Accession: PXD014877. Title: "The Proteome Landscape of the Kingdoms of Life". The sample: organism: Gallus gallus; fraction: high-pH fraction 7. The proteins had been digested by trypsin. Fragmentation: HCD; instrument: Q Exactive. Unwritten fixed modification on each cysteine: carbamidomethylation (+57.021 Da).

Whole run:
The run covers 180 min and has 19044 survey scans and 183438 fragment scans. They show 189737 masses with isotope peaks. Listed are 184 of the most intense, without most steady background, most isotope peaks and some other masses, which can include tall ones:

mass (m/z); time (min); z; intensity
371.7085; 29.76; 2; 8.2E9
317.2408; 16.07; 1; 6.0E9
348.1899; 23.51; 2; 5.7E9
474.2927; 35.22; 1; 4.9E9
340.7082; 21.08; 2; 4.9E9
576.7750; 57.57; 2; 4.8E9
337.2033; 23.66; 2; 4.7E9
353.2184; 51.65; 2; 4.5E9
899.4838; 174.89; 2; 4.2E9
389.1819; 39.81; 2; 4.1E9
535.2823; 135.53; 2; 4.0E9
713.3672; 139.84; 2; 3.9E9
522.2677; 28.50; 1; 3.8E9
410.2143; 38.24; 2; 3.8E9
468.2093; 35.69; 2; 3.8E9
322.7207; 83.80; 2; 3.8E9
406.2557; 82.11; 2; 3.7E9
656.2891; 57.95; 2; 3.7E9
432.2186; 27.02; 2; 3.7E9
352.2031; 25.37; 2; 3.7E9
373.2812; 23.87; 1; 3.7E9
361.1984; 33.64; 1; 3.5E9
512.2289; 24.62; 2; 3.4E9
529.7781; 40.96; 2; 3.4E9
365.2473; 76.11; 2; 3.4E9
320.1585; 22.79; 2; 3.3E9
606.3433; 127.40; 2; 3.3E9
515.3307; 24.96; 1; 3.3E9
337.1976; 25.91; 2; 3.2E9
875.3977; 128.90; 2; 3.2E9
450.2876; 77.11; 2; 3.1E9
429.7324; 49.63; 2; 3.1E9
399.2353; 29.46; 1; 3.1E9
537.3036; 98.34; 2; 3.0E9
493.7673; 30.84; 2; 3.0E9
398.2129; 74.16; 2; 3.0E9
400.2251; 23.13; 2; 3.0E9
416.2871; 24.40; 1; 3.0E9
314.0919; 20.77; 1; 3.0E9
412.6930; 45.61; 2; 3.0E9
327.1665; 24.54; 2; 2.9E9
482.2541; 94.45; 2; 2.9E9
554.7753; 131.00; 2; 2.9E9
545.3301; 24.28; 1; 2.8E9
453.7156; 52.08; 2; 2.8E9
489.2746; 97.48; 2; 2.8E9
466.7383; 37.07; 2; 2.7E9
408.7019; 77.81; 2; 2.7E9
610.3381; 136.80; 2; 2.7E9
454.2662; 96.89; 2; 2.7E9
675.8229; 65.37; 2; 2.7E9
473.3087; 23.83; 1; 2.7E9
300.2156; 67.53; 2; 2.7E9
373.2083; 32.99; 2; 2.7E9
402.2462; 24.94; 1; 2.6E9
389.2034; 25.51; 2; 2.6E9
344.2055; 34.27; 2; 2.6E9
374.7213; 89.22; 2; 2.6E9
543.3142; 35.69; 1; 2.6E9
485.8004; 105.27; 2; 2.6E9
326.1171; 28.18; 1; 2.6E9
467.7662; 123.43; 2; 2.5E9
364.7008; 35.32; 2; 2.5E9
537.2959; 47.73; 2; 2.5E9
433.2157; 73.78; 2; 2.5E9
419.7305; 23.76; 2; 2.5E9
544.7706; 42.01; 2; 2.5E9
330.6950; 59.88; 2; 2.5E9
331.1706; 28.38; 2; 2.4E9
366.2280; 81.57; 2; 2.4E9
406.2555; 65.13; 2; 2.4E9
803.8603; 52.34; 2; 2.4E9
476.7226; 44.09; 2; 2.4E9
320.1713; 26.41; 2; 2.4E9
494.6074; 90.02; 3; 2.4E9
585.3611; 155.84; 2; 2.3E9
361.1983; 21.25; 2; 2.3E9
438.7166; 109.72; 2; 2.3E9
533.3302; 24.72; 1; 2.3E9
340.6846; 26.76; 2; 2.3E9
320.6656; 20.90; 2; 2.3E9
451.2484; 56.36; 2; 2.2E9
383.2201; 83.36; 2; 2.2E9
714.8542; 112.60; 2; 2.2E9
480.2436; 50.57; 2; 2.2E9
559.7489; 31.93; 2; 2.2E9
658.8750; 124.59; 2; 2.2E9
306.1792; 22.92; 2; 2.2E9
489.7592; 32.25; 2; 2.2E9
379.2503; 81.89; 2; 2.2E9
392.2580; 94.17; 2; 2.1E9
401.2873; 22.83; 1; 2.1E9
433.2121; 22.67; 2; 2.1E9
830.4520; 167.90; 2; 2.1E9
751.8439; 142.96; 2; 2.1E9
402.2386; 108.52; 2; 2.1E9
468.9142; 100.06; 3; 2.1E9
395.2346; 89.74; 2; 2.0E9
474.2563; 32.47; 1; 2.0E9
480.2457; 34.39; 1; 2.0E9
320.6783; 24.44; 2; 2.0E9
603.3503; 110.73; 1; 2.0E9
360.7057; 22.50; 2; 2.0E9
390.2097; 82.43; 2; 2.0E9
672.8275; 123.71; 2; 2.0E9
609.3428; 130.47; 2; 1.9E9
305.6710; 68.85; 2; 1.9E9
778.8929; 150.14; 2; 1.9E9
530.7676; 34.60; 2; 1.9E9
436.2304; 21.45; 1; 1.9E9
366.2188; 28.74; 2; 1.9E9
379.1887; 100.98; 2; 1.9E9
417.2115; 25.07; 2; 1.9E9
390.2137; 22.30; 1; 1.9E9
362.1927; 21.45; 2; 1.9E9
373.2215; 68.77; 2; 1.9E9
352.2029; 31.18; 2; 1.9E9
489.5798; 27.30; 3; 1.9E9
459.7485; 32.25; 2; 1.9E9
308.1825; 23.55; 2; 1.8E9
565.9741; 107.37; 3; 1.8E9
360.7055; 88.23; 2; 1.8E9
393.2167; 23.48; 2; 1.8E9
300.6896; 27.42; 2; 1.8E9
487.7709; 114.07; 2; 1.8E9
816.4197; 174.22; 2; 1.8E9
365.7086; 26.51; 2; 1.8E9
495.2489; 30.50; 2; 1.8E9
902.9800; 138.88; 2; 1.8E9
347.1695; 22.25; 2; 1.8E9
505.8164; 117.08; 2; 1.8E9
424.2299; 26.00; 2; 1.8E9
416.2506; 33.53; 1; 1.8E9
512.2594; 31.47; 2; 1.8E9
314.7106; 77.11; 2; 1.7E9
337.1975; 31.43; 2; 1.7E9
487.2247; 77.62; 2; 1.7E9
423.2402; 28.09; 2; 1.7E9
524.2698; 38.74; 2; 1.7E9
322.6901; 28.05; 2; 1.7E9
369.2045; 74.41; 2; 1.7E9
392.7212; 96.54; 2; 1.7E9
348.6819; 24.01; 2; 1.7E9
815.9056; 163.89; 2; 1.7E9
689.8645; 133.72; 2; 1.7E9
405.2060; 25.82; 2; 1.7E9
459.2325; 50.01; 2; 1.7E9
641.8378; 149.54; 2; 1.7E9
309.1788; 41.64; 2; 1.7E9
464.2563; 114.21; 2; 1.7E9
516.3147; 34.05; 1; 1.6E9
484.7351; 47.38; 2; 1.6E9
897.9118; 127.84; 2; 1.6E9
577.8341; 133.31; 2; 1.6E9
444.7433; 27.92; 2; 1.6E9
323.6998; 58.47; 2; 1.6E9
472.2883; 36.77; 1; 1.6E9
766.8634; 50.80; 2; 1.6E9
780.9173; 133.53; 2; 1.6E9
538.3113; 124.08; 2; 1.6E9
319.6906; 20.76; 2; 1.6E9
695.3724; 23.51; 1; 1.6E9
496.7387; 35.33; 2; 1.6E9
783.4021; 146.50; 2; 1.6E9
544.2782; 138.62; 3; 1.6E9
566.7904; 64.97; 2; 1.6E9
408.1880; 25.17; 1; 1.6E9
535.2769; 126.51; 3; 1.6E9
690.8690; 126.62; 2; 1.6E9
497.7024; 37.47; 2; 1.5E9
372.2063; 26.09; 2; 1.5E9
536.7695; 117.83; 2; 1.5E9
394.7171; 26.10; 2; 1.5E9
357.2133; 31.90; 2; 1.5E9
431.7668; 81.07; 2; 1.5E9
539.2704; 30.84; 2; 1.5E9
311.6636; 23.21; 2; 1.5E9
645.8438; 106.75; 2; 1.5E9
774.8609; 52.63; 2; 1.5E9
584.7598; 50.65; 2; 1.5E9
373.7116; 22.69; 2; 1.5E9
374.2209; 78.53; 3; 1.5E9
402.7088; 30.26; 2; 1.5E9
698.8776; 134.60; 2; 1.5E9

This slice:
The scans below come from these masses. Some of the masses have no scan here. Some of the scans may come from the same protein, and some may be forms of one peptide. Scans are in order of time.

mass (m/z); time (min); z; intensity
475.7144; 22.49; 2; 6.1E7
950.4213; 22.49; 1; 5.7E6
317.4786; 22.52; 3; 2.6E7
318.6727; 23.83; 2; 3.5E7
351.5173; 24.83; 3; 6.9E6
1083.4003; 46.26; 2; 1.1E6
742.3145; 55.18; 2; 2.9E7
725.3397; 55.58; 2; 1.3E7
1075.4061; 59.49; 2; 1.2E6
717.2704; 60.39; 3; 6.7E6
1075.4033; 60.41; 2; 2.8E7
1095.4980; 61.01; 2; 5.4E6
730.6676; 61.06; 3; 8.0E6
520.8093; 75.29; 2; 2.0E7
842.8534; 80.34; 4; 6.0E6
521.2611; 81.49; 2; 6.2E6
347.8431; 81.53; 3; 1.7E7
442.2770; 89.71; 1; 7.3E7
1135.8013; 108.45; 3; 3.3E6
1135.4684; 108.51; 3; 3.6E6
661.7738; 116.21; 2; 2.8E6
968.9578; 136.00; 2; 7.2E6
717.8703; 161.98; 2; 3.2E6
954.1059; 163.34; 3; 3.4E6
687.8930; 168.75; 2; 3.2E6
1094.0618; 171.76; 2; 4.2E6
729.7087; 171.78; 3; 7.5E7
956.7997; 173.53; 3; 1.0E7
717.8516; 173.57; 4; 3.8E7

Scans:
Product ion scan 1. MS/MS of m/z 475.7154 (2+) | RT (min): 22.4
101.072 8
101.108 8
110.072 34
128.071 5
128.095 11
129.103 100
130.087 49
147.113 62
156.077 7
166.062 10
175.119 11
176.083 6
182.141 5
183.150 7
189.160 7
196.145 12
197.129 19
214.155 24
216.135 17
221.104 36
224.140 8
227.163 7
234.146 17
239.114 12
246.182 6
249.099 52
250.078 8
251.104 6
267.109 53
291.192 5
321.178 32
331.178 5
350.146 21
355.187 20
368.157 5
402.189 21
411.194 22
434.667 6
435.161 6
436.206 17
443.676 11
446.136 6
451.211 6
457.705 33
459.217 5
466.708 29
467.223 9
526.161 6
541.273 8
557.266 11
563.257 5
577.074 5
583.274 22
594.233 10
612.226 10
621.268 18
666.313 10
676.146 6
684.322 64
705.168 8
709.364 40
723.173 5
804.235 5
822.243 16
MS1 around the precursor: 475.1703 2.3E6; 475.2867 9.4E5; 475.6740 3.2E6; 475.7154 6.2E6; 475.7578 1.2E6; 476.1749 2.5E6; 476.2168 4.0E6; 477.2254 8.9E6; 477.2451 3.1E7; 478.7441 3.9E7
Interpretation: EHTFDSSK
Confidence in the match: 0.99
Source protein: DNA helicase (V9GW36)
Matched peaks:
| m/z | ion |
|---|---|
| 129.103 | y1-H2O |
| 684.322 | y6 |
| 147.113 | y1 |
| 267.109 | b2 |
| 249.099 | b2-H2O |
| 130.087 | y1-NH3 |
| 110.072 | H immonium |
| 321.178 | y3 |
| 466.708 | p-H2O 2+ |
| 583.274 | y5 |
| 411.194 | y7 2+ |
| 402.189 | y7-H2O 2+ |
| 350.146 | b3-H2O |
| 436.206 | y4 |
| 234.146 | y2 |
| 216.135 | y2-H2O |
| 239.114 | a2 |
| 666.313 | y6-H2O |
| 101.108 | K immonium |
| 368.157 | b3 |

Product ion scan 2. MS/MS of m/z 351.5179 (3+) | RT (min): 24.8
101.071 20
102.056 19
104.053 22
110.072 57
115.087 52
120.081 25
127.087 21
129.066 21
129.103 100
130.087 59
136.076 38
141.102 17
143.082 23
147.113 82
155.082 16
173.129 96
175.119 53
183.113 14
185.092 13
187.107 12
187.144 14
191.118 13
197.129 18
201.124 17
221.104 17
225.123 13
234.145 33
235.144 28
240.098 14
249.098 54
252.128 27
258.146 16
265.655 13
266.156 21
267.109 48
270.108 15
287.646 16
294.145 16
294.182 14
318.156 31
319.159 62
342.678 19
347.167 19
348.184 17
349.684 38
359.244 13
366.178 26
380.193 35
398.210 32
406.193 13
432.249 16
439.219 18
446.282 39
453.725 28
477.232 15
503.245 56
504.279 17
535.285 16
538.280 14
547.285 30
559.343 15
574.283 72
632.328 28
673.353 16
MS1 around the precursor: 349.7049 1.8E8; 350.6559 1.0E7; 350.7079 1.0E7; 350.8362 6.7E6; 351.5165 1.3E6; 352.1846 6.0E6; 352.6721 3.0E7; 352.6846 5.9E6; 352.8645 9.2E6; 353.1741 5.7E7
Interpretation: IEHVPENSK
Confidence in the match: 0.99
Source protein: Autophagy related 2A (ATG2A, A0A1D5P759)
Matched peaks:
| m/z | ion |
|---|---|
| 129.103 | y1-H2O |
| 147.113 | y1 |
| 574.283 | y5 |
| 130.087 | y1-NH3 |
| 110.072 | H immonium |
| 380.193 | b3 |
| 234.145 | y2 |
| 453.725 | b8 2+ |
| 366.178 | int. EHV |
| 102.056 | E immonium |
| 673.353 | y6 |
| 287.646 | y5 2+ |
| 477.232 | y4 |
| 225.123 | b2-H2O |

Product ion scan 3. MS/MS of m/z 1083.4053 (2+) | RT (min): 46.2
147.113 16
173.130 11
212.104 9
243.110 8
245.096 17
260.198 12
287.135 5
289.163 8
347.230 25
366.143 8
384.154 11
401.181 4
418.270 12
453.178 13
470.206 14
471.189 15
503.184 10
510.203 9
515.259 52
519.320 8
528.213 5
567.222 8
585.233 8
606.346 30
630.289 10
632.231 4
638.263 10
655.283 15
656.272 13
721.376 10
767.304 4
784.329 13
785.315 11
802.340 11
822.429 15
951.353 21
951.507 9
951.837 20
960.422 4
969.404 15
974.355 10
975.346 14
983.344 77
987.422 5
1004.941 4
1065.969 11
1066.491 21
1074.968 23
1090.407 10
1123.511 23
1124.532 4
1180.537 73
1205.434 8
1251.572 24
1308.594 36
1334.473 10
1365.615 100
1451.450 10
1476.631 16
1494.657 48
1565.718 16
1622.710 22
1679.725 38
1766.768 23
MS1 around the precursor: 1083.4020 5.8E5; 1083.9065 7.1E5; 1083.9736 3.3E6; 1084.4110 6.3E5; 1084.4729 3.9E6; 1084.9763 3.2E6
Interpretation: TVPM[+15.9949]EEEEDDDDDDPENR
Confidence in the match: 0.90
Source protein: DNA helicase (V9GW36)
Matched peaks:
| m/z | ion |
|---|---|
| 983.344 | y16 2+ |
| 515.259 | y4 |
| 951.353 | y16-CH4SO 2+ |
| 173.130 | a2 |
| 1334.473 | y11 |
| 974.355 | y16-H2O 2+ |
| 1090.407 | y9 |
| 630.289 | y5 |
| 1205.434 | y10 |
| 289.163 | y2 |
| 401.181 | y3-NH3 |
Looks chimeric with: GTAGNSGGAEGGAGGDETDSTASLK [z=2] - y1 147.113, y2 260.198, b4 287.135, y3 347.230, y4 418.270, y5 519.320, y6 606.346, y7 721.376, b10 802.340, y8 822.429, b13 987.422, y10 1066.491, y11 1123.511, y12 1180.537, y13 1251.572, y14 1308.594, y15 1365.615, y16 1494.657, y20 1766.768

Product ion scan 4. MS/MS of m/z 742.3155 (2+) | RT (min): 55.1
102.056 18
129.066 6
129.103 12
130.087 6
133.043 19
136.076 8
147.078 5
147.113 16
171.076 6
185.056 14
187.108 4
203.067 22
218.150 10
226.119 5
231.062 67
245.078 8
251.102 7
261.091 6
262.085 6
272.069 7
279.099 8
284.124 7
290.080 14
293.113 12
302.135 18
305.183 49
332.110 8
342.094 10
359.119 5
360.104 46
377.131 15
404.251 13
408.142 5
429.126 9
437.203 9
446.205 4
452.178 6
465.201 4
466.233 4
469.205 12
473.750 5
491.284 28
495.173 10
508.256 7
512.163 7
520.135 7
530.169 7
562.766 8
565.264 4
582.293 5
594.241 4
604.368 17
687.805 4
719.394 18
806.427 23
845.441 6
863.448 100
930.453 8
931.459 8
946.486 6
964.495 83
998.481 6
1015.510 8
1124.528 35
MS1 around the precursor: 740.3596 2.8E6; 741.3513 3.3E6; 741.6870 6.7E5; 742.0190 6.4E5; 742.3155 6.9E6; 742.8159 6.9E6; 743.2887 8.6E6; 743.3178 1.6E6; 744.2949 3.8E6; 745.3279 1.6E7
Interpretation: DDECTGSDLSVSAK
Confidence in the match: 0.99
Source protein: G patch domain-containing protein 11 (GPATCH11, A0A8V0Y0L0)
Matched peaks:
| m/z | ion |
|---|---|
| 863.448 | y9 |
| 964.495 | y10 |
| 231.062 | b2 |
| 305.183 | y3 |
| 360.104 | b3 |
| 1124.528 | y11 |
| 491.284 | y5 |
| 806.427 | y8 |
| 203.067 | a2 |
| 133.043 | C(cam) immonium |
| 719.394 | y7 |
| 102.056 | E immonium |
| 604.368 | y6 |
| 147.113 | y1 |
| 290.080 | int. EC |
| 404.251 | y4 |
| 129.103 | y1-H2O |
| 218.150 | y2 |
| 342.094 | b3-H2O |
| 245.078 | int. DE |
| 332.110 | a3 |
| 562.766 | y11 2+ |
| 520.135 | b4 |
| 272.069 | int. EC-H2O |
| 946.486 | y10-H2O |
| 130.087 | y1-NH3 |
| 262.085 | int. CT |
| 845.441 | y9-H2O |
| 473.750 | y10-H2O 2+ |
| 187.108 | int. SV |

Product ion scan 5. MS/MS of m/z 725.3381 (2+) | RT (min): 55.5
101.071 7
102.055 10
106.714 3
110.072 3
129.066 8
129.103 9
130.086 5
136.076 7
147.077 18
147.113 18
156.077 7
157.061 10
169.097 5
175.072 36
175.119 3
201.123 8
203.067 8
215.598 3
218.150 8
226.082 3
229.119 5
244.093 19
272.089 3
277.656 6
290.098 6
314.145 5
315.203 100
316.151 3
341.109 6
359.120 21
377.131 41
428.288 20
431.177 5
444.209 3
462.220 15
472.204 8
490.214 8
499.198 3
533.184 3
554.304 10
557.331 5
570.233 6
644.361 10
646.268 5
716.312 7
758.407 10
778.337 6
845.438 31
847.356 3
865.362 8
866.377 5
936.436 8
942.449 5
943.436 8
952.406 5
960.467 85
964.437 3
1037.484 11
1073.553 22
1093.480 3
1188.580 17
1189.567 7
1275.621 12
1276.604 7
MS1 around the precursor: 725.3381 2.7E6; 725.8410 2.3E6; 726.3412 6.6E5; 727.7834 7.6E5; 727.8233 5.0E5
Interpretation: SSSDIDSNSELPAK
Confidence in the match: 0.99
Source protein: DNA helicase (V9GW36)
Matched peaks:
| m/z | ion |
|---|---|
| 315.203 | y3 |
| 960.467 | y9 |
| 377.131 | b4 |
| 175.072 | b2 |
| 845.438 | y8 |
| 1073.553 | y10 |
| 359.120 | b4-H2O |
| 428.288 | y4 |
| 244.093 | b3-H2O |
| 147.077 | a2 |
| 147.113 | y1 |
| 1188.580 | y11 |
| 462.220 | a5 |
| 644.361 | y6 |
| 102.055 | E immonium |
| 157.061 | b2-H2O |
| 758.407 | y7 |
| 129.103 | y1-H2O |
| 203.067 | int. SD |
| 490.214 | b5 |
| 472.204 | b5-H2O |
| 218.150 | y2 |
| 201.123 | y2-NH3 |
| 943.436 | y9-NH3 |
| 290.098 | int. SSD |
| 169.097 | int. PA |
| 229.119 | int. DI |
| 431.177 | int. SDID |
| 942.449 | y9-H2O |
| 130.086 | y1-NH3 |
| 557.331 | y5 |
| 316.151 | int. SDI |
| 444.209 | int. NSEL |
| 272.089 | int. SSD-H2O |

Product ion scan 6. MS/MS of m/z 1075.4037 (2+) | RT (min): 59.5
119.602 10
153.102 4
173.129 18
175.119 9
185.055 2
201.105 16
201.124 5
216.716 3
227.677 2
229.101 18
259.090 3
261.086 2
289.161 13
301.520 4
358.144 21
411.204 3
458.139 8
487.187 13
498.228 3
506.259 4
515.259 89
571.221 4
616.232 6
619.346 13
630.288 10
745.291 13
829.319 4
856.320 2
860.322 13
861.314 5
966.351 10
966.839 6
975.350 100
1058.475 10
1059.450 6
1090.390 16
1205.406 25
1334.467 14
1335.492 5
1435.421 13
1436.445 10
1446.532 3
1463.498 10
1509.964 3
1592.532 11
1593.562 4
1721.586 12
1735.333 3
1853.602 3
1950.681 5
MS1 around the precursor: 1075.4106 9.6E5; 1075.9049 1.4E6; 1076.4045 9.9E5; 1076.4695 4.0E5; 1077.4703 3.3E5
Relative to scan 3, the neutral mass is about 16.00 Da lighter. Shared peaks include that scan's y2, y4, y5, y9 and y11.
Interpretation: TVPMEEEEDDDDDDPENR
Confidence in the match: 0.99
Source protein: DNA helicase (V9GW36)
Matched peaks:
| m/z | ion |
|---|---|
| 975.350 | y8 |
| 515.259 | y4 |
| 1205.406 | y10 |
| 358.144 | int. PME |
| 229.101 | int. PM |
| 173.129 | a2 |
| 201.105 | int. PM-CO |
| 1090.390 | y9 |
| 1334.467 | y11 |
| 487.187 | int. PMEE |
| 289.161 | y2 |
| 860.322 | y7 |
| 1721.586 | y14 |
| 1592.532 | y13 |
| 630.288 | y5 |
| 966.351 | y16-H2O 2+ |
| 1463.498 | y12 |
| 175.119 | y1 |
| 966.839 | y16-NH3 2+ |
| 861.314 | y14 2+ |
| 201.124 | b2 |
| 259.090 | int. EE |
| 498.228 | y4-NH3 |
| 411.204 | b4-H2O |

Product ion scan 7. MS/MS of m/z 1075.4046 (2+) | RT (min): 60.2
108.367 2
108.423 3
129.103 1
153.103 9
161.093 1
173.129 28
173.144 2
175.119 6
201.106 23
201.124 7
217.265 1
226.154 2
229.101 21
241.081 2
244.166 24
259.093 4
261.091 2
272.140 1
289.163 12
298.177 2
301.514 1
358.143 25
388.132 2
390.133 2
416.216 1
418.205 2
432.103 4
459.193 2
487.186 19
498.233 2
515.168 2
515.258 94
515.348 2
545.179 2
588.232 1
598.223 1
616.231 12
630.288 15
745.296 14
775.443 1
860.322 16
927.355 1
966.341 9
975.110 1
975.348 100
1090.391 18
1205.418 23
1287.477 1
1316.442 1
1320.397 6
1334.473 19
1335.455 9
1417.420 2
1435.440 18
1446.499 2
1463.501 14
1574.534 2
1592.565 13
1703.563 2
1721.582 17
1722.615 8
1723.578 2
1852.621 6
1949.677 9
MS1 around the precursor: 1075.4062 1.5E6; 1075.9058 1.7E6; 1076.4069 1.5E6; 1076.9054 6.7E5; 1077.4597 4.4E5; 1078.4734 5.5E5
The same precursor as scan 6. The peaks in common include scan 6's y7, y8, y9, y10, y11, y12, y13 and y14.
Interpretation: TVPMEEEEDDDDDDPENR
Confidence in the match: 0.99
Source protein: DNA helicase (V9GW36)
Matched peaks:
| m/z | ion |
|---|---|
| 975.348 | y8 |
| 515.258 | y4 |
| 173.129 | a2 |
| 358.143 | int. PME |
| 201.106 | int. PM-CO |
| 1205.418 | y10 |
| 229.101 | int. PM |
| 487.186 | int. PMEE |
| 1334.473 | y11 |
| 1090.391 | y9 |
| 1721.582 | y14 |
| 860.322 | y7 |
| 630.288 | y5 |
| 1463.501 | y12 |
| 1592.565 | y13 |
| 616.231 | int. PMEEE |
| 289.163 | y2 |
| 966.341 | y16-H2O 2+ |
| 1949.677 | y16 |
| 201.124 | b2 |
| 1852.621 | y15 |
| 175.119 | y1 |
| 259.093 | int. EE |
| 498.233 | y4-NH3 |
| 1574.534 | y13-H2O |
| 1703.563 | y14-H2O |
| 390.133 | int. MEE |
| 1446.499 | y12-NH3 |
| 388.132 | int. EEE |
| 298.177 | b3 |
| 261.091 | int. ME |
| 241.081 | int. EE-H2O |
| 418.205 | y3 |
| 1316.442 | y11-H2O |
| 272.140 | y2-NH3 |

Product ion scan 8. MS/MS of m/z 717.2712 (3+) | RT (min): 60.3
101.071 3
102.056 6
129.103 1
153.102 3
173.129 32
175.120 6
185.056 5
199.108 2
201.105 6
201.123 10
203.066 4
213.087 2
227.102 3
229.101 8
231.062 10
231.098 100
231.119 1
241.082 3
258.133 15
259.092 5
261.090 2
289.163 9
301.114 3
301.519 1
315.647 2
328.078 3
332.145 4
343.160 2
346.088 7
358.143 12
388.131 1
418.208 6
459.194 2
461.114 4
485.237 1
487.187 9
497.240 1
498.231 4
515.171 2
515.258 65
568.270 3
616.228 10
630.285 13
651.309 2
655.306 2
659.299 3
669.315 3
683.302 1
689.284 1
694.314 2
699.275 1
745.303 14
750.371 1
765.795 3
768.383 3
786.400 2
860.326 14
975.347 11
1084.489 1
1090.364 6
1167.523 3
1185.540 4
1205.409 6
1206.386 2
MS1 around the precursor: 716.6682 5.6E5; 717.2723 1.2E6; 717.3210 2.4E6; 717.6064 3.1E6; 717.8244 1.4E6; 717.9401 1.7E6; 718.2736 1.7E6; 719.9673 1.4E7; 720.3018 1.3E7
Same neutral mass as scan 6, in a different charge state. The peaks in common include scan 6's b2, y1, y2, y4, y5, y7 and y10.
Interpretation: TVPMEEEEDDDDDDPENR
Confidence in the match: 0.99
Source protein: DNA helicase (V9GW36)
Matched peaks:
| m/z | ion |
|---|---|
| 231.098 | int. EE-CO |
| 515.258 | y4 |
| 173.129 | a2 |
| 258.133 | y4 2+ |
| 745.303 | y6 |
| 860.326 | y7 |
| 630.285 | y5 |
| 358.143 | int. PME |
| 201.123 | b2 |
| 231.062 | int. DD |
| 616.228 | int. PMEEE |
| 289.163 | y2 |
| 487.187 | int. PMEE |
| 229.101 | int. PM |
| 346.088 | int. DDD |
| 201.105 | int. PM-CO |
| 1205.409 | y10 |
| 175.120 | y1 |
| 102.056 | E immonium |
| 418.208 | y3 |
| 259.092 | int. EE |
| 203.066 | int. DD-CO |
| 461.114 | int. DDDD |
| 498.231 | y4-NH3 |
| 227.102 | int. PE |
| 241.082 | int. EE-H2O |
| 261.090 | int. ME |
| 213.087 | int. DP |
| 315.647 | y5 2+ |
| 199.108 | int. PE-CO |
| 497.240 | y4-H2O |

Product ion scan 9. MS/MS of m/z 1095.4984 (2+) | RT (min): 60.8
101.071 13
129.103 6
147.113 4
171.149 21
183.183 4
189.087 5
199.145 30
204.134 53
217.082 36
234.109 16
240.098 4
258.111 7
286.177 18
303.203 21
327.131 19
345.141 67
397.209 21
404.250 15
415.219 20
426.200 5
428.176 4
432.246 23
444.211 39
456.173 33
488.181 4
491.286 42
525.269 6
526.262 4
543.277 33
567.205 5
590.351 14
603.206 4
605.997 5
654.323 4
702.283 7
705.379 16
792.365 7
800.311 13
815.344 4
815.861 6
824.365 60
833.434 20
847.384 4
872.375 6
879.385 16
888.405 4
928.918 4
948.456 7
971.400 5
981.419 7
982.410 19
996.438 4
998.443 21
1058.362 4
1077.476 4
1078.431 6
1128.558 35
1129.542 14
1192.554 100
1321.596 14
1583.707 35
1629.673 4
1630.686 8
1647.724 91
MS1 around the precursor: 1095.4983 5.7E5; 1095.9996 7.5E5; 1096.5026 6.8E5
Interpretation: VVSEQPDNEPM[+15.9949]DQDVSTVGK
Confidence in the match: 0.99
Source protein: DNA helicase (V9GW36)
Matched peaks:
| m/z | ion |
|---|---|
| 1192.554 | y11 |
| 1647.724 | y15 |
| 345.141 | int. SEQ |
| 824.365 | y15 2+ |
| 204.134 | y2 |
| 491.286 | y5 |
| 444.211 | int. VSEQ |
| 217.082 | int. SE |
| 1128.558 | y11-CH4SO |
| 456.173 | int. PDNE |
| 543.277 | b5 |
| 199.145 | b2 |
| 397.209 | b4-H2O |
| 171.149 | a2 |
| 303.203 | y3 |
| 998.443 | b9 |
| 415.219 | b4 |
| 833.434 | y8 |
| 327.131 | int. PDN |
| 286.177 | b3 |
| 879.385 | y16-H2O 2+ |
| 705.379 | y7 |
| 404.250 | y4 |
| 590.351 | y6 |
| 1321.596 | y12 |
| 101.071 | Q immonium |
| 1630.686 | y15-NH3 |
| 981.419 | b9-NH3 |
| 948.456 | y9 |
| 792.365 | y15-CH4SO 2+ |
| 258.111 | int. EQ |
| 525.269 | b5-H2O |
| 129.103 | y1-H2O |
| 815.861 | y15-NH3 2+ |
| 189.087 | int. ST |
| 888.405 | y16 2+ |
| 488.181 | int. NEPM[+15.9949] |
| 996.438 | y18 2+ |
| 147.113 | y1 |
| 603.206 | int. PM[+15.9949]DQD |
| 1077.476 | b10-H2O |
| 240.098 | int. EQ-H2O |

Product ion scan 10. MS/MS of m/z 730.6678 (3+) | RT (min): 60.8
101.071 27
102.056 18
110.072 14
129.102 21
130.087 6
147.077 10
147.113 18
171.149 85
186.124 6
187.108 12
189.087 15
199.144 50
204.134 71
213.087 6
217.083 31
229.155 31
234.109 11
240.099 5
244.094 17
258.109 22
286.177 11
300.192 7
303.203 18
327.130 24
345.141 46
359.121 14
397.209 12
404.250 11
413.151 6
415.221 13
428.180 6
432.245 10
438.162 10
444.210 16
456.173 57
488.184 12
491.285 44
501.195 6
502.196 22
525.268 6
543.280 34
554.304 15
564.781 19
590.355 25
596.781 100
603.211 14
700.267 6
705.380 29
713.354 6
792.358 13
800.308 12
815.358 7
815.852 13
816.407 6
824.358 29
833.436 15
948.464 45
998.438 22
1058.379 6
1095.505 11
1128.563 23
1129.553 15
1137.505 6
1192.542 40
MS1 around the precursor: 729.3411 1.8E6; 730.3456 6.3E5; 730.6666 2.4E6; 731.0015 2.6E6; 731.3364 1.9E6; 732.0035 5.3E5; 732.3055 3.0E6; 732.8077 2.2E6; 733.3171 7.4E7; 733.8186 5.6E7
The same neutral mass as scan 9, at another charge and at about the same time. The peaks in common include scan 9's y4, y5, y6, y7, y8, y9, y11 and y15 2+.
Interpretation: VVSEQPDNEPM[+15.9949]DQDVSTVGK
Confidence in the match: 0.99
Source protein: DNA helicase (V9GW36)
Matched peaks:
| m/z | ion |
|---|---|
| 596.781 | y11 2+ |
| 171.149 | a2 |
| 204.134 | y2 |
| 456.173 | int. PDNE |
| 199.144 | b2 |
| 345.141 | int. SEQ |
| 948.464 | y9 |
| 491.285 | y5 |
| 1192.542 | y11 |
| 543.280 | b5 |
| 217.083 | int. SE |
| 824.358 | y15 2+ |
| 705.380 | y7 |
| 101.071 | Q immonium |
| 590.355 | y6 |
| 327.130 | int. PDN |
| 1128.563 | y11-CH4SO |
| 998.438 | b9 |
| 258.109 | int. EQ |
| 129.102 | y1-H2O |
| 564.781 | y11-CH4SO 2+ |
| 303.203 | y3 |
| 102.056 | E immonium |
| 147.113 | y1 |
| 244.094 | int. NE |
| 444.210 | int. VSEQ |
| 833.436 | y8 |
| 189.087 | int. ST |
| 603.211 | int. PM[+15.9949]DQD |
| 359.121 | int. DNE |
| 815.852 | y15-NH3 2+ |
| 415.221 | b4 |
| 187.108 | y2-NH3 |
| 488.184 | int. NEPM[+15.9949] |
| 397.209 | b4-H2O |
| 404.250 | y4 |
| 1095.505 | b10 |
| 286.177 | b3 |
| 815.358 | y15-H2O 2+ |
| 213.087 | int. PD |
| 130.087 | y1-NH3 |
| 186.124 | y2-H2O |
| 700.267 | int. PDNEPM[+15.9949] |
| 525.268 | b5-H2O |
| 816.407 | y8-NH3 |
| 240.099 | int. EQ-H2O |

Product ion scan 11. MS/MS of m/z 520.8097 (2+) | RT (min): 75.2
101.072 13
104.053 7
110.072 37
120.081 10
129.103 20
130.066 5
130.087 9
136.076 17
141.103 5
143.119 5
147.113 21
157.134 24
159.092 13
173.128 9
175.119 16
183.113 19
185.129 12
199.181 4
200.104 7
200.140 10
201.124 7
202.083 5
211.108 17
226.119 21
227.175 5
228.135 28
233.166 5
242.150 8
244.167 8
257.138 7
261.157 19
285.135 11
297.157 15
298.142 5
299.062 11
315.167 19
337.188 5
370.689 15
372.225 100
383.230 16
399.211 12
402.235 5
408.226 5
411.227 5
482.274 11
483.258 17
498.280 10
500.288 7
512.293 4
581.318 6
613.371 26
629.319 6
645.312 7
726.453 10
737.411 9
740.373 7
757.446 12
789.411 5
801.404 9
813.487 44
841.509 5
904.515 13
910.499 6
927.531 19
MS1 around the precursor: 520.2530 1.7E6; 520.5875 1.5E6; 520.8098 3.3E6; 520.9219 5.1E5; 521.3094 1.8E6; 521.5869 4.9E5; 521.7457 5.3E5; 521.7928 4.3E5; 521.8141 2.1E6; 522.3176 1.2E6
Interpretation: LNSLLQPQK
Confidence in the match: 0.99
Source protein: Autophagy related 2A (ATG2A, A0A1D5P759)
Matched peaks:
| m/z | ion |
|---|---|
| 372.225 | y3 |
| 813.487 | y7 |
| 228.135 | b2 |
| 613.371 | y5 |
| 147.113 | y1 |
| 226.119 | int. QP |
| 129.103 | y1-H2O |
| 183.113 | int. SL-H2O |
| 927.531 | y8 |
| 315.167 | b3 |
| 211.108 | b2-NH3 |
| 483.258 | y4-NH3 |
| 297.157 | b3-H2O |
| 101.072 | Q immonium |
| 482.274 | y4-H2O |
| 200.140 | a2 |
| 726.453 | y6 |
| 130.087 | y1-NH3 |
| 173.128 | int. SL-CO |
| 242.150 | int. LQ |
| 201.124 | int. SL |
| 500.288 | y4 |
| 910.499 | y8-NH3 |
| 227.175 | int. LL |
| 202.083 | int. NS |
| 411.227 | b4-NH3 |
| 298.142 | b3-NH3 |
| 512.293 | p-NH3 2+ |
| 199.181 | int. LL-CO |

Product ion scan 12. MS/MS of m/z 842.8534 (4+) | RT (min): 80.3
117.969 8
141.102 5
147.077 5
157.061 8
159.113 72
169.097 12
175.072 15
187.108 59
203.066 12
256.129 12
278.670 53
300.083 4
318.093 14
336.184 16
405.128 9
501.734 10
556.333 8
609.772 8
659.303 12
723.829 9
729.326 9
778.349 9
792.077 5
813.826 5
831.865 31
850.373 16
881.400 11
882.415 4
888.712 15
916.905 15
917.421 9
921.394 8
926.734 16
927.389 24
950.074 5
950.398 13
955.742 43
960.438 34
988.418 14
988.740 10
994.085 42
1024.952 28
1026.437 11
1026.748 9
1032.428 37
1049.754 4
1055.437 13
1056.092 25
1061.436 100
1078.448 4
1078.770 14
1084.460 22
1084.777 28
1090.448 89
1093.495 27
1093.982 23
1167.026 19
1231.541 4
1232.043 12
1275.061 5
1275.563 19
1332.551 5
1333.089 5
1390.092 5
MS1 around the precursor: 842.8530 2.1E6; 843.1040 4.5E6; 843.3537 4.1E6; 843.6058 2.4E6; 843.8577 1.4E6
Interpretation: VSSDDSNDSEFHESAVSEEVSESEDDQRPR
Confidence in the match: 0.99
Source protein: DNA helicase (V9GW36)
Matched peaks:
| m/z | ion |
|---|---|
| 1061.436 | y28 3+ |
| 1090.448 | y29 3+ |
| 159.113 | a2 |
| 187.108 | b2 |
| 278.670 | y4 2+ |
| 955.742 | y25 3+ |
| 994.085 | y26 3+ |
| 1032.428 | y27 3+ |
| 960.438 | y17 2+ |
| 831.865 | y14 2+ |
| 1024.952 | y18 2+ |
| 1093.495 | y19 2+ |
| 1167.026 | y20 2+ |
| 336.184 | y5 2+ |
| 926.734 | y24 3+ |
| 850.373 | y22 3+ |
| 175.072 | int. SS |
| 888.712 | y23 3+ |
| 318.093 | int. SDD |
| 256.129 | b3-H2O |
| 659.303 | y11 2+ |
| 169.097 | b2-H2O |
| 203.066 | int. SD |
| 881.400 | y15 2+ |
| 501.734 | y8 2+ |
| 405.128 | int. SSDD |
| 723.829 | y12 2+ |
| 729.326 | y19 3+ |
| 778.349 | y20 3+ |
| 556.333 | y4 |
| 609.772 | y10 2+ |
| 157.061 | int. SS-H2O |
| 1275.061 | y22 2+ |
| 147.077 | int. SS-CO |
| 300.083 | int. SDD-H2O |
| 1231.541 | y21 2+ |

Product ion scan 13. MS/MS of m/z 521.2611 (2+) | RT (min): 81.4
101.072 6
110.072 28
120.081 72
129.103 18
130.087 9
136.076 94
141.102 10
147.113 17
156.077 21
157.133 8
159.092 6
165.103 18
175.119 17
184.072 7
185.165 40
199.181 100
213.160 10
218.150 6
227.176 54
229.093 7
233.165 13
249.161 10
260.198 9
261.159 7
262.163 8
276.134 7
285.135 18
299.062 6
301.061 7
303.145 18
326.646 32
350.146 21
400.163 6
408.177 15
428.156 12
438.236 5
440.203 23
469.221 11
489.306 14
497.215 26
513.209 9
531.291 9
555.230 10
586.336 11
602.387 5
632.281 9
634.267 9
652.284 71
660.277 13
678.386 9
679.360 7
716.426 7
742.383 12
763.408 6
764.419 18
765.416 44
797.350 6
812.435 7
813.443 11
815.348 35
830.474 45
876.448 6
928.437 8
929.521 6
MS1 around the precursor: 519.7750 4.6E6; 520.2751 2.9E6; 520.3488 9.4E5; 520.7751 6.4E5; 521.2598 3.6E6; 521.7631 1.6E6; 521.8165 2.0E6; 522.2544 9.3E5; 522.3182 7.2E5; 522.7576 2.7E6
Interpretation: LLYPDHFH
Confidence in the match: 0.99
Source protein: Serine/threonine-protein phosphatase 5 (PPP5C, P53041, Homo sapiens)
Matched peaks:
| m/z | ion |
|---|---|
| 199.181 | a2 |
| 136.076 | Y immonium |
| 120.081 | F immonium |
| 652.284 | y5 |
| 227.176 | b2 |
| 815.348 | y6 |
| 326.646 | y5 2+ |
| 110.072 | H immonium |
| 497.215 | int. PDHF |
| 440.203 | y3 |
| 350.146 | int. PDH |
| 156.077 | y1 |
| 303.145 | y2 |
| 285.135 | y2-H2O |
| 408.177 | y6 2+ |
| 555.230 | y4 |
| 513.209 | int. YPDH |
| 928.437 | y7 |
| 400.163 | int. DHF |

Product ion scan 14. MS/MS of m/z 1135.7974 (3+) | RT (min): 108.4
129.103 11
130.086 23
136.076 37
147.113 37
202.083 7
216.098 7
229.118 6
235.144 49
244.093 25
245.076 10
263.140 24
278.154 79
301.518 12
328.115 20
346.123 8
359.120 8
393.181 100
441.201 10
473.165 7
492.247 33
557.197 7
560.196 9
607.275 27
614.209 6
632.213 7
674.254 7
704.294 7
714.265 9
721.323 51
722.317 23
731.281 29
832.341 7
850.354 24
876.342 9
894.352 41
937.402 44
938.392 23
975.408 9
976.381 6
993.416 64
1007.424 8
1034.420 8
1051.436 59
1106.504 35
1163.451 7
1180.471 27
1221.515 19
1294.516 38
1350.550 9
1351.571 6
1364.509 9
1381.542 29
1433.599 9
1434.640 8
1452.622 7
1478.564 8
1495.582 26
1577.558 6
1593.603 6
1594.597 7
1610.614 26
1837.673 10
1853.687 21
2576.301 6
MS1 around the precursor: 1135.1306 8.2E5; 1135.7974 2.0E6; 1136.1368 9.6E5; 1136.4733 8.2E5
Interpretation: YVGSDDEQVLDETVNEDNSNENSENDVDMK via the M+2 peak
Confidence in the match: 0.60
Lower-ranked matches: YVGSDDEQVLDETVN[+0.9840]EDNSNENSENDVDMK via the M+1 peak - 0.35
Source protein: DNA helicase (V9GW36)
Matched peaks, assuming the first:
| m/z | ion |
|---|---|
| 393.181 | y3 |
| 278.154 | y2 |
| 993.416 | b9 |
| 1051.436 | y9 |
| 721.323 | y6 |
| 235.144 | a2 |
| 937.402 | y8 |
| 894.352 | b8 |
| 1294.516 | y11 |
| 147.113 | y1 |
| 136.076 | Y immonium |
| 1106.504 | b10 |
| 492.247 | y4 |
| 1381.542 | y12 |
| 1180.471 | y10 |
| 607.275 | y5 |
| 1610.614 | y14 |
| 1495.582 | y13 |
| 244.093 | int. NE |
| 850.354 | y7 |
| 263.140 | b2 |
| 130.086 | y1-NH3 |
| 1853.687 | y16 |
| 328.115 | int. DET-H2O |
| 1221.515 | b11 |
| 129.103 | y1-H2O |
| 245.076 | int. DE |
| 1350.550 | b12 |
| 876.342 | b8-H2O |
| 1364.509 | y12-NH3 |
| 1433.599 | b13-H2O |
| 975.408 | b9-H2O |
| 359.120 | int. NED |
| 1478.564 | y13-NH3 |
| 1034.420 | y9-NH3 |
| 346.123 | int. DET |
| 202.083 | int. NS |
| 473.165 | int. NEDN |
| 704.294 | y6-NH3 |
| 216.098 | int. NE-CO |
| 1163.451 | y10-NH3 |
| 832.341 | y7-H2O |
| 1594.597 | y14-NH3 isotope |
| 976.381 | b9-NH3 |
| 229.118 | int. LD |
| 1593.603 | y14-NH3 |

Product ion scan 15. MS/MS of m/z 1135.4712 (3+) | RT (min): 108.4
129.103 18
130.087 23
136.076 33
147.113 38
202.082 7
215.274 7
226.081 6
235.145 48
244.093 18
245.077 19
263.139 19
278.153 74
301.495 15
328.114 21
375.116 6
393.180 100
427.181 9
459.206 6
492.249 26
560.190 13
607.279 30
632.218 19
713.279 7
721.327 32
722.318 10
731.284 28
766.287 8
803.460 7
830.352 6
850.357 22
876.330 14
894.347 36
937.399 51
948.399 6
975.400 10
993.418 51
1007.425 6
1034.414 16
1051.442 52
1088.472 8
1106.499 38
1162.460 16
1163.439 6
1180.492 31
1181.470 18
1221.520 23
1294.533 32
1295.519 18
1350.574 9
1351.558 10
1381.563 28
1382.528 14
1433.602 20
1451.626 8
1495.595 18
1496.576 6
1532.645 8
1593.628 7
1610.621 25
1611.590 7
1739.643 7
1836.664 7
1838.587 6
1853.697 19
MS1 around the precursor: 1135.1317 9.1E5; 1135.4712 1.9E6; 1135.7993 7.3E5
Interpretation: YVGSDDEQVLDETVNEDNSNENSENDVDMK via the M+1 peak
Confidence in the match: 0.99
Source protein: DNA helicase (V9GW36)
Matched peaks:
| m/z | ion |
|---|---|
| 393.180 | y3 |
| 278.153 | y2 |
| 1051.442 | y9 |
| 937.399 | y8 |
| 993.418 | b9 |
| 235.145 | a2 |
| 1106.499 | b10 |
| 147.113 | y1 |
| 894.347 | b8 |
| 136.076 | Y immonium |
| 1294.533 | y11 |
| 721.327 | y6 |
| 1180.492 | y10 |
| 607.279 | y5 |
| 1381.563 | y12 |
| 492.249 | y4 |
| 1610.621 | y14 |
| 1221.520 | b11 |
| 130.087 | y1-NH3 |
| 850.357 | y7 |
| 1433.602 | b13-H2O |
| 263.139 | b2 |
| 245.077 | int. DE |
| 1853.697 | y16 |
| 244.093 | int. NE |
| 129.103 | y1-H2O |
| 1495.595 | y13 |
| 1034.414 | y9-NH3 |
| 1162.460 | y10-H2O |
| 876.330 | b8-H2O |
| 975.400 | b9-H2O |
| 1350.574 | b12 |
| 1532.645 | b14-H2O |
| 766.287 | b7 |
| 1451.626 | b13 |
| 1088.472 | b10-H2O |
| 1593.628 | y14-NH3 |
| 1739.643 | y15 |
| 202.082 | int. NS |
| 1836.664 | y16-NH3 |
| 226.081 | int. NE-H2O |
| 459.206 | int. LDET |
| 1163.439 | y10-NH3 |
| 375.116 | int. GSDD |

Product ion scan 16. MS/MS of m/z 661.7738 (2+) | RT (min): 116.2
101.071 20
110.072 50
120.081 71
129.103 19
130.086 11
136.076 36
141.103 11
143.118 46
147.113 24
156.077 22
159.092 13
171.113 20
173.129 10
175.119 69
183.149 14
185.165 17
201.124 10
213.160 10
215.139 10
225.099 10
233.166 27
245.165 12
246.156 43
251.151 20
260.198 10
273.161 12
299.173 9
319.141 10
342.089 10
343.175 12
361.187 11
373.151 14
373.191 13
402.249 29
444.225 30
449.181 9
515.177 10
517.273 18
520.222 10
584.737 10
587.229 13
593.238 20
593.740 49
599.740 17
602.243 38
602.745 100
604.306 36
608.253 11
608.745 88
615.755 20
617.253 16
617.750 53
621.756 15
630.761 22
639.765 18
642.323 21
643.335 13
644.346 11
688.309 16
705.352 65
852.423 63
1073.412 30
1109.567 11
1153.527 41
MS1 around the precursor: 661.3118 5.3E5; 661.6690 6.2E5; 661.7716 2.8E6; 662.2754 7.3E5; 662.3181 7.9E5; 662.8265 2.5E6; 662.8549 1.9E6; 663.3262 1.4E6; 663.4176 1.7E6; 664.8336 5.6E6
Interpretation: no reliable match

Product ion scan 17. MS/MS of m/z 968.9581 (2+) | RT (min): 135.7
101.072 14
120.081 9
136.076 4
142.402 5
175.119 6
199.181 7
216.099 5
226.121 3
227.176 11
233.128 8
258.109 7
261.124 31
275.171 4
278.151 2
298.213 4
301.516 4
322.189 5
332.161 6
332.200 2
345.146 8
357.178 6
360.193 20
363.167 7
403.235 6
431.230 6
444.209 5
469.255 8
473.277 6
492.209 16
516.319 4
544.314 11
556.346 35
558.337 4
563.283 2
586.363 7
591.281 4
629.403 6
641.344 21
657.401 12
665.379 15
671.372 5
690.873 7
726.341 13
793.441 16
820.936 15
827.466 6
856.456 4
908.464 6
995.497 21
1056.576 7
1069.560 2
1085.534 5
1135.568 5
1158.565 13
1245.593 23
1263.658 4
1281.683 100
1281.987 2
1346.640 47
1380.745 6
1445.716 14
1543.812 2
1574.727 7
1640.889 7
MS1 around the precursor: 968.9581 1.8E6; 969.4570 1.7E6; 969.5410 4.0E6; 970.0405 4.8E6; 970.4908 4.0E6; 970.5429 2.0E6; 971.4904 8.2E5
Interpretation: FSQEVTSYSDQPVFFR
Confidence in the match: 0.99
Source protein: Autophagy related 2A (ATG2A, A0A1D5P759)
Matched peaks:
| m/z | ion |
|---|---|
| 1346.640 | y11 |
| 1245.593 | y10 |
| 995.497 | y8 |
| 492.209 | b4 |
| 793.441 | y6 |
| 665.379 | y5 |
| 101.072 | Q immonium |
| 1445.716 | y12 |
| 1158.565 | y9 |
| 120.081 | F immonium |
| 469.255 | y3 |
| 1574.727 | y13 |
| 363.167 | b3 |
| 908.464 | y7 |
| 175.119 | y1 |
| 357.178 | int. QEV |
| 444.209 | int. SQEV |
| 322.189 | y2 |
| 136.076 | Y immonium |
| 591.281 | b5 |
| 563.283 | a5 |
Looks chimeric with: LLAPYVPQTQGVDPALQK [z=2] - b2 227.176, y2 275.171, b3 298.213, y5 556.346, b6 657.401, y6 671.372, y8 827.466, y10 1056.576, y12 1281.683, y13 1380.745, y14 1543.812

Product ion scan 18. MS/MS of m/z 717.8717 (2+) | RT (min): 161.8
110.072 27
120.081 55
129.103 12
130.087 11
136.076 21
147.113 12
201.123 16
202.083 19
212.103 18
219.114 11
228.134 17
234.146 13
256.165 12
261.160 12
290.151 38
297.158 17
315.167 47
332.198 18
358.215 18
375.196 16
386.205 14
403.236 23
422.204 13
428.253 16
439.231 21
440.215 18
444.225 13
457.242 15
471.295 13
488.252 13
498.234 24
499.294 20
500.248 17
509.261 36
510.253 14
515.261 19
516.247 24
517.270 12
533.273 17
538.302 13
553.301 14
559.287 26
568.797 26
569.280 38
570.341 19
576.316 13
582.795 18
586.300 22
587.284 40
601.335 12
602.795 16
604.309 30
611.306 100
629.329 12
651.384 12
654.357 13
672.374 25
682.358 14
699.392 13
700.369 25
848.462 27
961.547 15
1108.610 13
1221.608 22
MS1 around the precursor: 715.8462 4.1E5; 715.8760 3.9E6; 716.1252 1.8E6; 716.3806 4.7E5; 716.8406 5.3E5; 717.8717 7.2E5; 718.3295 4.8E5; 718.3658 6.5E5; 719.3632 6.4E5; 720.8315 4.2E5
Interpretation: NPDFLMEIQLSK
Confidence in the match: 0.99
Source protein: Autophagy related 2A (ATG2A, A0A1D5P759)
Matched peaks:
| m/z | ion |
|---|---|
| 120.081 | F immonium |
| 587.284 | b5 |
| 569.280 | b5-H2O |
| 848.462 | y7 |
| 559.287 | a5 |
| 212.103 | b2 |
| 961.547 | y8 |
| 1108.610 | y9 |
| 234.146 | y2 |
| 147.113 | y1 |
| 129.103 | y1-H2O |
| 130.087 | y1-NH3 |

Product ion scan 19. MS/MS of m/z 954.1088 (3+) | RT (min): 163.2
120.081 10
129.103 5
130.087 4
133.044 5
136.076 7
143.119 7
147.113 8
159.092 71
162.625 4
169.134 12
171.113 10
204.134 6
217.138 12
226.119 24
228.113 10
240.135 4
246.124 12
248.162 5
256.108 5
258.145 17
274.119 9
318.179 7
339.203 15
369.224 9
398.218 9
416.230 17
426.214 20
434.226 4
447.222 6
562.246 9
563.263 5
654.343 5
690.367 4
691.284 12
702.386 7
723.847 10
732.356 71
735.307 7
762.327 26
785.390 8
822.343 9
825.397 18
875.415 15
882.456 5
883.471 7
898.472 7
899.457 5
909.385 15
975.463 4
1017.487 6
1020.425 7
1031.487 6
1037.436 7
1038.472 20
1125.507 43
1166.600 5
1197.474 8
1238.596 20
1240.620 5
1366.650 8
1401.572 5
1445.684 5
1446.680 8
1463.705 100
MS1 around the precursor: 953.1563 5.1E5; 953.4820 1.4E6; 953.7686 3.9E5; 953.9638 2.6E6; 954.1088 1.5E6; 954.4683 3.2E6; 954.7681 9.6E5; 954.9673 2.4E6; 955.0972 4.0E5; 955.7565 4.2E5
Interpretation: IMPVTENLMLSAGTGFCQSSGDEGETK via the M+1 peak
Confidence in the match: 0.90
Source protein: DNA helicase (V9GW36)
Matched peaks:
| m/z | ion |
|---|---|
| 909.385 | y9 |
| 217.138 | a2 |
| 120.081 | F immonium |
| 822.343 | y8 |
| 785.390 | b7 |
| 1197.474 | y11 |
| 147.113 | y1 |
| 898.472 | b8 |
| 735.307 | y7 |
| 1037.436 | y10 |
| 1020.425 | y10-NH3 |
| 1401.572 | y13 |
| 129.103 | y1-H2O |
| 133.044 | C(cam) immonium |
| 563.263 | y5 |
| 248.162 | y2 |
| 434.226 | y4 |
| 130.087 | y1-NH3 |

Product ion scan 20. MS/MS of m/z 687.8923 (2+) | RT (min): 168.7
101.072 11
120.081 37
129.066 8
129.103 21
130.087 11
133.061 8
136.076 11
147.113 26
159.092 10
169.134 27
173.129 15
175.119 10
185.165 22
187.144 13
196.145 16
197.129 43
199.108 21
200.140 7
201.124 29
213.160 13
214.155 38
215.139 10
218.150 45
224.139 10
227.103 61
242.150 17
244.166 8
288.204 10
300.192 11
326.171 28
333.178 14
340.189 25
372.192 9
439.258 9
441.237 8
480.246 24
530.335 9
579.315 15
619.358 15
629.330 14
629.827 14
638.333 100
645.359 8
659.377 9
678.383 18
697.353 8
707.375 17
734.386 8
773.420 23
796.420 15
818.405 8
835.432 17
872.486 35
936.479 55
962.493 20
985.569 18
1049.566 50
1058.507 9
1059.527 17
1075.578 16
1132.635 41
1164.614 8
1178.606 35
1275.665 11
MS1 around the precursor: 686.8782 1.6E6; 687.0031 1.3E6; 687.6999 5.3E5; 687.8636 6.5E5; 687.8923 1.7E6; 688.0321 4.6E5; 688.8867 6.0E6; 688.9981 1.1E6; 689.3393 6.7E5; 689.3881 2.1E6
Interpretation: QIFIVQDLEIR via the M+1 peak
Confidence in the match: 0.99
Source protein: Autophagy related 2A (ATG2A, A0A1D5P759)
Matched peaks:
| m/z | ion |
|---|---|
| 1132.635 | y9 |
| 214.155 | a2 |
| 120.081 | F immonium |
| 872.486 | y7 |
| 773.420 | y6 |
| 985.569 | y8 |
| 678.383 | p-H2O 2+ |
| 242.150 | b2 |
| 101.072 | a1 |
| 175.119 | y1 |
| 288.204 | y2 |
| 224.139 | b2-H2O |
| 372.192 | b3-NH3 |
| 530.335 | y4 |
| 645.359 | y5 |

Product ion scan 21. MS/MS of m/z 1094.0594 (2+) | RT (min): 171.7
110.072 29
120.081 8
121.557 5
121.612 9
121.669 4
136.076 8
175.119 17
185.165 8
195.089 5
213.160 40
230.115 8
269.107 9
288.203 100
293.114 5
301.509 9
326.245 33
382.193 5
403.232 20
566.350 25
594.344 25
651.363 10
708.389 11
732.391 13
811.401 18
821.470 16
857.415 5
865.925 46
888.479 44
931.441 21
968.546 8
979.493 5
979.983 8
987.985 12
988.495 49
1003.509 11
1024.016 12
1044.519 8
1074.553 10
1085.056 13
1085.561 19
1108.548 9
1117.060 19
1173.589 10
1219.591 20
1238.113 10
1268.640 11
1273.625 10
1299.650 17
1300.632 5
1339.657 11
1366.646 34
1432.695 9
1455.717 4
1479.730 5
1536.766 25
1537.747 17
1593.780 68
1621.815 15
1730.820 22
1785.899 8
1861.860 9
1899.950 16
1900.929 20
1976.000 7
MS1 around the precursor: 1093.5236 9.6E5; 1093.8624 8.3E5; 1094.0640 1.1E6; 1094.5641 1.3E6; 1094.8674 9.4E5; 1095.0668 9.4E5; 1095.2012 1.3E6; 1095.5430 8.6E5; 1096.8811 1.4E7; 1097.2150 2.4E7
Interpretation: VLIMHGGLFSEDGVTLDDIR
Confidence in the match: 0.99
Source protein: Serine/threonine-protein phosphatase 5 (PPP5C, P53041, Homo sapiens)
Matched peaks:
| m/z | ion |
|---|---|
| 288.203 | y2 |
| 1593.780 | y15 |
| 865.925 | y16 2+ |
| 888.479 | y8 |
| 213.160 | b2 |
| 1366.646 | y12 |
| 326.245 | b3 |
| 110.072 | H immonium |
| 594.344 | b5 |
| 1536.766 | y14 |
| 566.350 | a5 |
| 1730.820 | y16 |
| 931.441 | y17 2+ |
| 1219.591 | y11 |
| 403.232 | y3 |
| 1085.561 | p-NH3 2+ |
| 175.119 | y1 |
| 1299.650 | b12 |
| 821.470 | b8 |
| 1899.950 | b18 |
| 1085.056 | p-H2O 2+ |
| 732.391 | y6 |
| 987.985 | y18 2+ |
| 1003.509 | y9 |
| 708.389 | b7 |
| 651.363 | b6 |
| 1861.860 | y17 |
| 269.107 | int. MH |
| 185.165 | a2 |
| 1044.519 | y19 2+ |
| 968.546 | b9 |
| 120.081 | F immonium |
| 382.193 | int. IMH |
| 1479.730 | y13 |
| 857.415 | y16-NH3 2+ |
| 195.089 | int. HG |
| 1455.717 | b14 |

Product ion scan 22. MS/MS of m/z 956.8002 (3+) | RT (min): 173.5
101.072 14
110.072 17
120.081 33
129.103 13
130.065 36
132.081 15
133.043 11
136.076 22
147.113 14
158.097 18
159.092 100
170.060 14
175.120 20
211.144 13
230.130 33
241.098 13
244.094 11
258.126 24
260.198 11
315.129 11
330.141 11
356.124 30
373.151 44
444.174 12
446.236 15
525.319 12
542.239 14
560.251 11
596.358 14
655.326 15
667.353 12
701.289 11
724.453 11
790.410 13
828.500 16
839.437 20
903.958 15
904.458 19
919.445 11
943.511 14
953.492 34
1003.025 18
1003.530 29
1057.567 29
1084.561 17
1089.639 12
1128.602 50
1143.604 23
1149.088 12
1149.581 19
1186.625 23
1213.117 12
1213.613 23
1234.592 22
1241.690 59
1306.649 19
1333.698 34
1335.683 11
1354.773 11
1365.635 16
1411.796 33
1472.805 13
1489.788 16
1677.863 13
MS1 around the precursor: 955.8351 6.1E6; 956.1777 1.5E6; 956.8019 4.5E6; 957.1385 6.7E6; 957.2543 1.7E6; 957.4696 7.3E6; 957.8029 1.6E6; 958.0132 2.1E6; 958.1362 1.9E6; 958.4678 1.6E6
Interpretation: unknown

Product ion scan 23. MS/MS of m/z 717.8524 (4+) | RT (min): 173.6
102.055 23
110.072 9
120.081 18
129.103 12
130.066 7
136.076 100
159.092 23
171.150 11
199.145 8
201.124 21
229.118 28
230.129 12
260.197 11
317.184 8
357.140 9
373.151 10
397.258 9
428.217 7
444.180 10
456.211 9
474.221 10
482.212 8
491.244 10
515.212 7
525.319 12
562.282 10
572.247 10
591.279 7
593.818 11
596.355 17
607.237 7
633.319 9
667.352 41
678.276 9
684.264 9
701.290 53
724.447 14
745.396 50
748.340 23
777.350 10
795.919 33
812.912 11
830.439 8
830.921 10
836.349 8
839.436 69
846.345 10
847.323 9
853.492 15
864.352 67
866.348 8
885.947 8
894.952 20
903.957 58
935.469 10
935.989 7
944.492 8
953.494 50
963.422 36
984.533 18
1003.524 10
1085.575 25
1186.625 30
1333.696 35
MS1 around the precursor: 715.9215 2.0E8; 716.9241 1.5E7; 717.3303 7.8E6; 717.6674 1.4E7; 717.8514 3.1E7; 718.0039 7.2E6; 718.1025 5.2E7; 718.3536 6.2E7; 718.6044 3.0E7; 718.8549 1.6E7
Interpretation: no peptide assigned

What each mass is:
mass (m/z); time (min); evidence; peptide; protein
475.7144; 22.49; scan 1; EHTFDSSK; DNA helicase (V9GW36)
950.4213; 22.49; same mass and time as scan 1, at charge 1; EHTFDSSK; DNA helicase (V9GW36)
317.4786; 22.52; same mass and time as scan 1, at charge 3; EHTFDSSK; DNA helicase (V9GW36)
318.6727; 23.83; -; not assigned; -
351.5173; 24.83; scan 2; IEHVPENSK; ATG2A
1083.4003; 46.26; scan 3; TVPM[+15.9949]EEEEDDDDDDPENR; DNA helicase (V9GW36)
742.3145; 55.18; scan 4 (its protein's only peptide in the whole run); DDECTGSDLSVSAK; GPATCH11 (rests on one peptide)
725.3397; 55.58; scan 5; SSSDIDSNSELPAK; DNA helicase (V9GW36)
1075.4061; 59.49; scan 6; TVPMEEEEDDDDDDPENR; DNA helicase (V9GW36)
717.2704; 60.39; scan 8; TVPMEEEEDDDDDDPENR; DNA helicase (V9GW36)
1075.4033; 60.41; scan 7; TVPMEEEEDDDDDDPENR; DNA helicase (V9GW36)
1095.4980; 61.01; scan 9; VVSEQPDNEPM[+15.9949]DQDVSTVGK; DNA helicase (V9GW36)
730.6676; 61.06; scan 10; VVSEQPDNEPM[+15.9949]DQDVSTVGK; DNA helicase (V9GW36)
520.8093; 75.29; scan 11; LNSLLQPQK; ATG2A
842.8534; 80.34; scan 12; VSSDDSNDSEFHESAVSEEVSESEDDQRPR; DNA helicase (V9GW36)
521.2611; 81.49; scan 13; LLYPDHFH; PPP5C
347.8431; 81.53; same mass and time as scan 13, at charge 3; LLYPDHFH; PPP5C
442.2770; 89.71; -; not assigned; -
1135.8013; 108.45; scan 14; YVGSDDEQVLDETVNEDNSNENSENDVDMK via the M+2 peak (uncertain); DNA helicase (V9GW36)
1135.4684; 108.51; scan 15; YVGSDDEQVLDETVNEDNSNENSENDVDMK via the M+1 peak; DNA helicase (V9GW36)
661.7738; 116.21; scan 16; not assigned; -
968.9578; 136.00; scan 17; FSQEVTSYSDQPVFFR; ATG2A
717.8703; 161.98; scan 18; NPDFLMEIQLSK; ATG2A
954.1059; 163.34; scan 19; IMPVTENLMLSAGTGFCQSSGDEGETK via the M+1 peak; DNA helicase (V9GW36)
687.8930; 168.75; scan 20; QIFIVQDLEIR via the M+1 peak; ATG2A
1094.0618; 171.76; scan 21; VLIMHGGLFSEDGVTLDDIR; PPP5C
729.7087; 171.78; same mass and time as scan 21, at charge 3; VLIMHGGLFSEDGVTLDDIR; PPP5C
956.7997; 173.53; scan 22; not assigned; -
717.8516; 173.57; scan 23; not assigned; -

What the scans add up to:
- Scans 1, 3, 5, 6, 7, 8, 9, 10, 12, 14, 15 and 19: 7 peptides of DNA helicase (V9GW36). These scans cover residues 89-118, 466-485, 744-757, 970-977, 1170-1196, 1199-1216 and 1320-1349 of its 2420 residues.
- Scans 2, 11, 17, 18 and 20: 5 peptides of Autophagy related 2A (ATG2A, A0A1D5P759). These scans cover residues 175-183, 693-701, 1603-1614, 1641-1651 and 1793-1808 of its 2077 residues.
- Scans 13 and 21: 2 peptides of Serine/threonine-protein phosphatase 5 (PPP5C, P53041, Homo sapiens). These scans cover residues 291-298 and 348-367 of its 499 residues.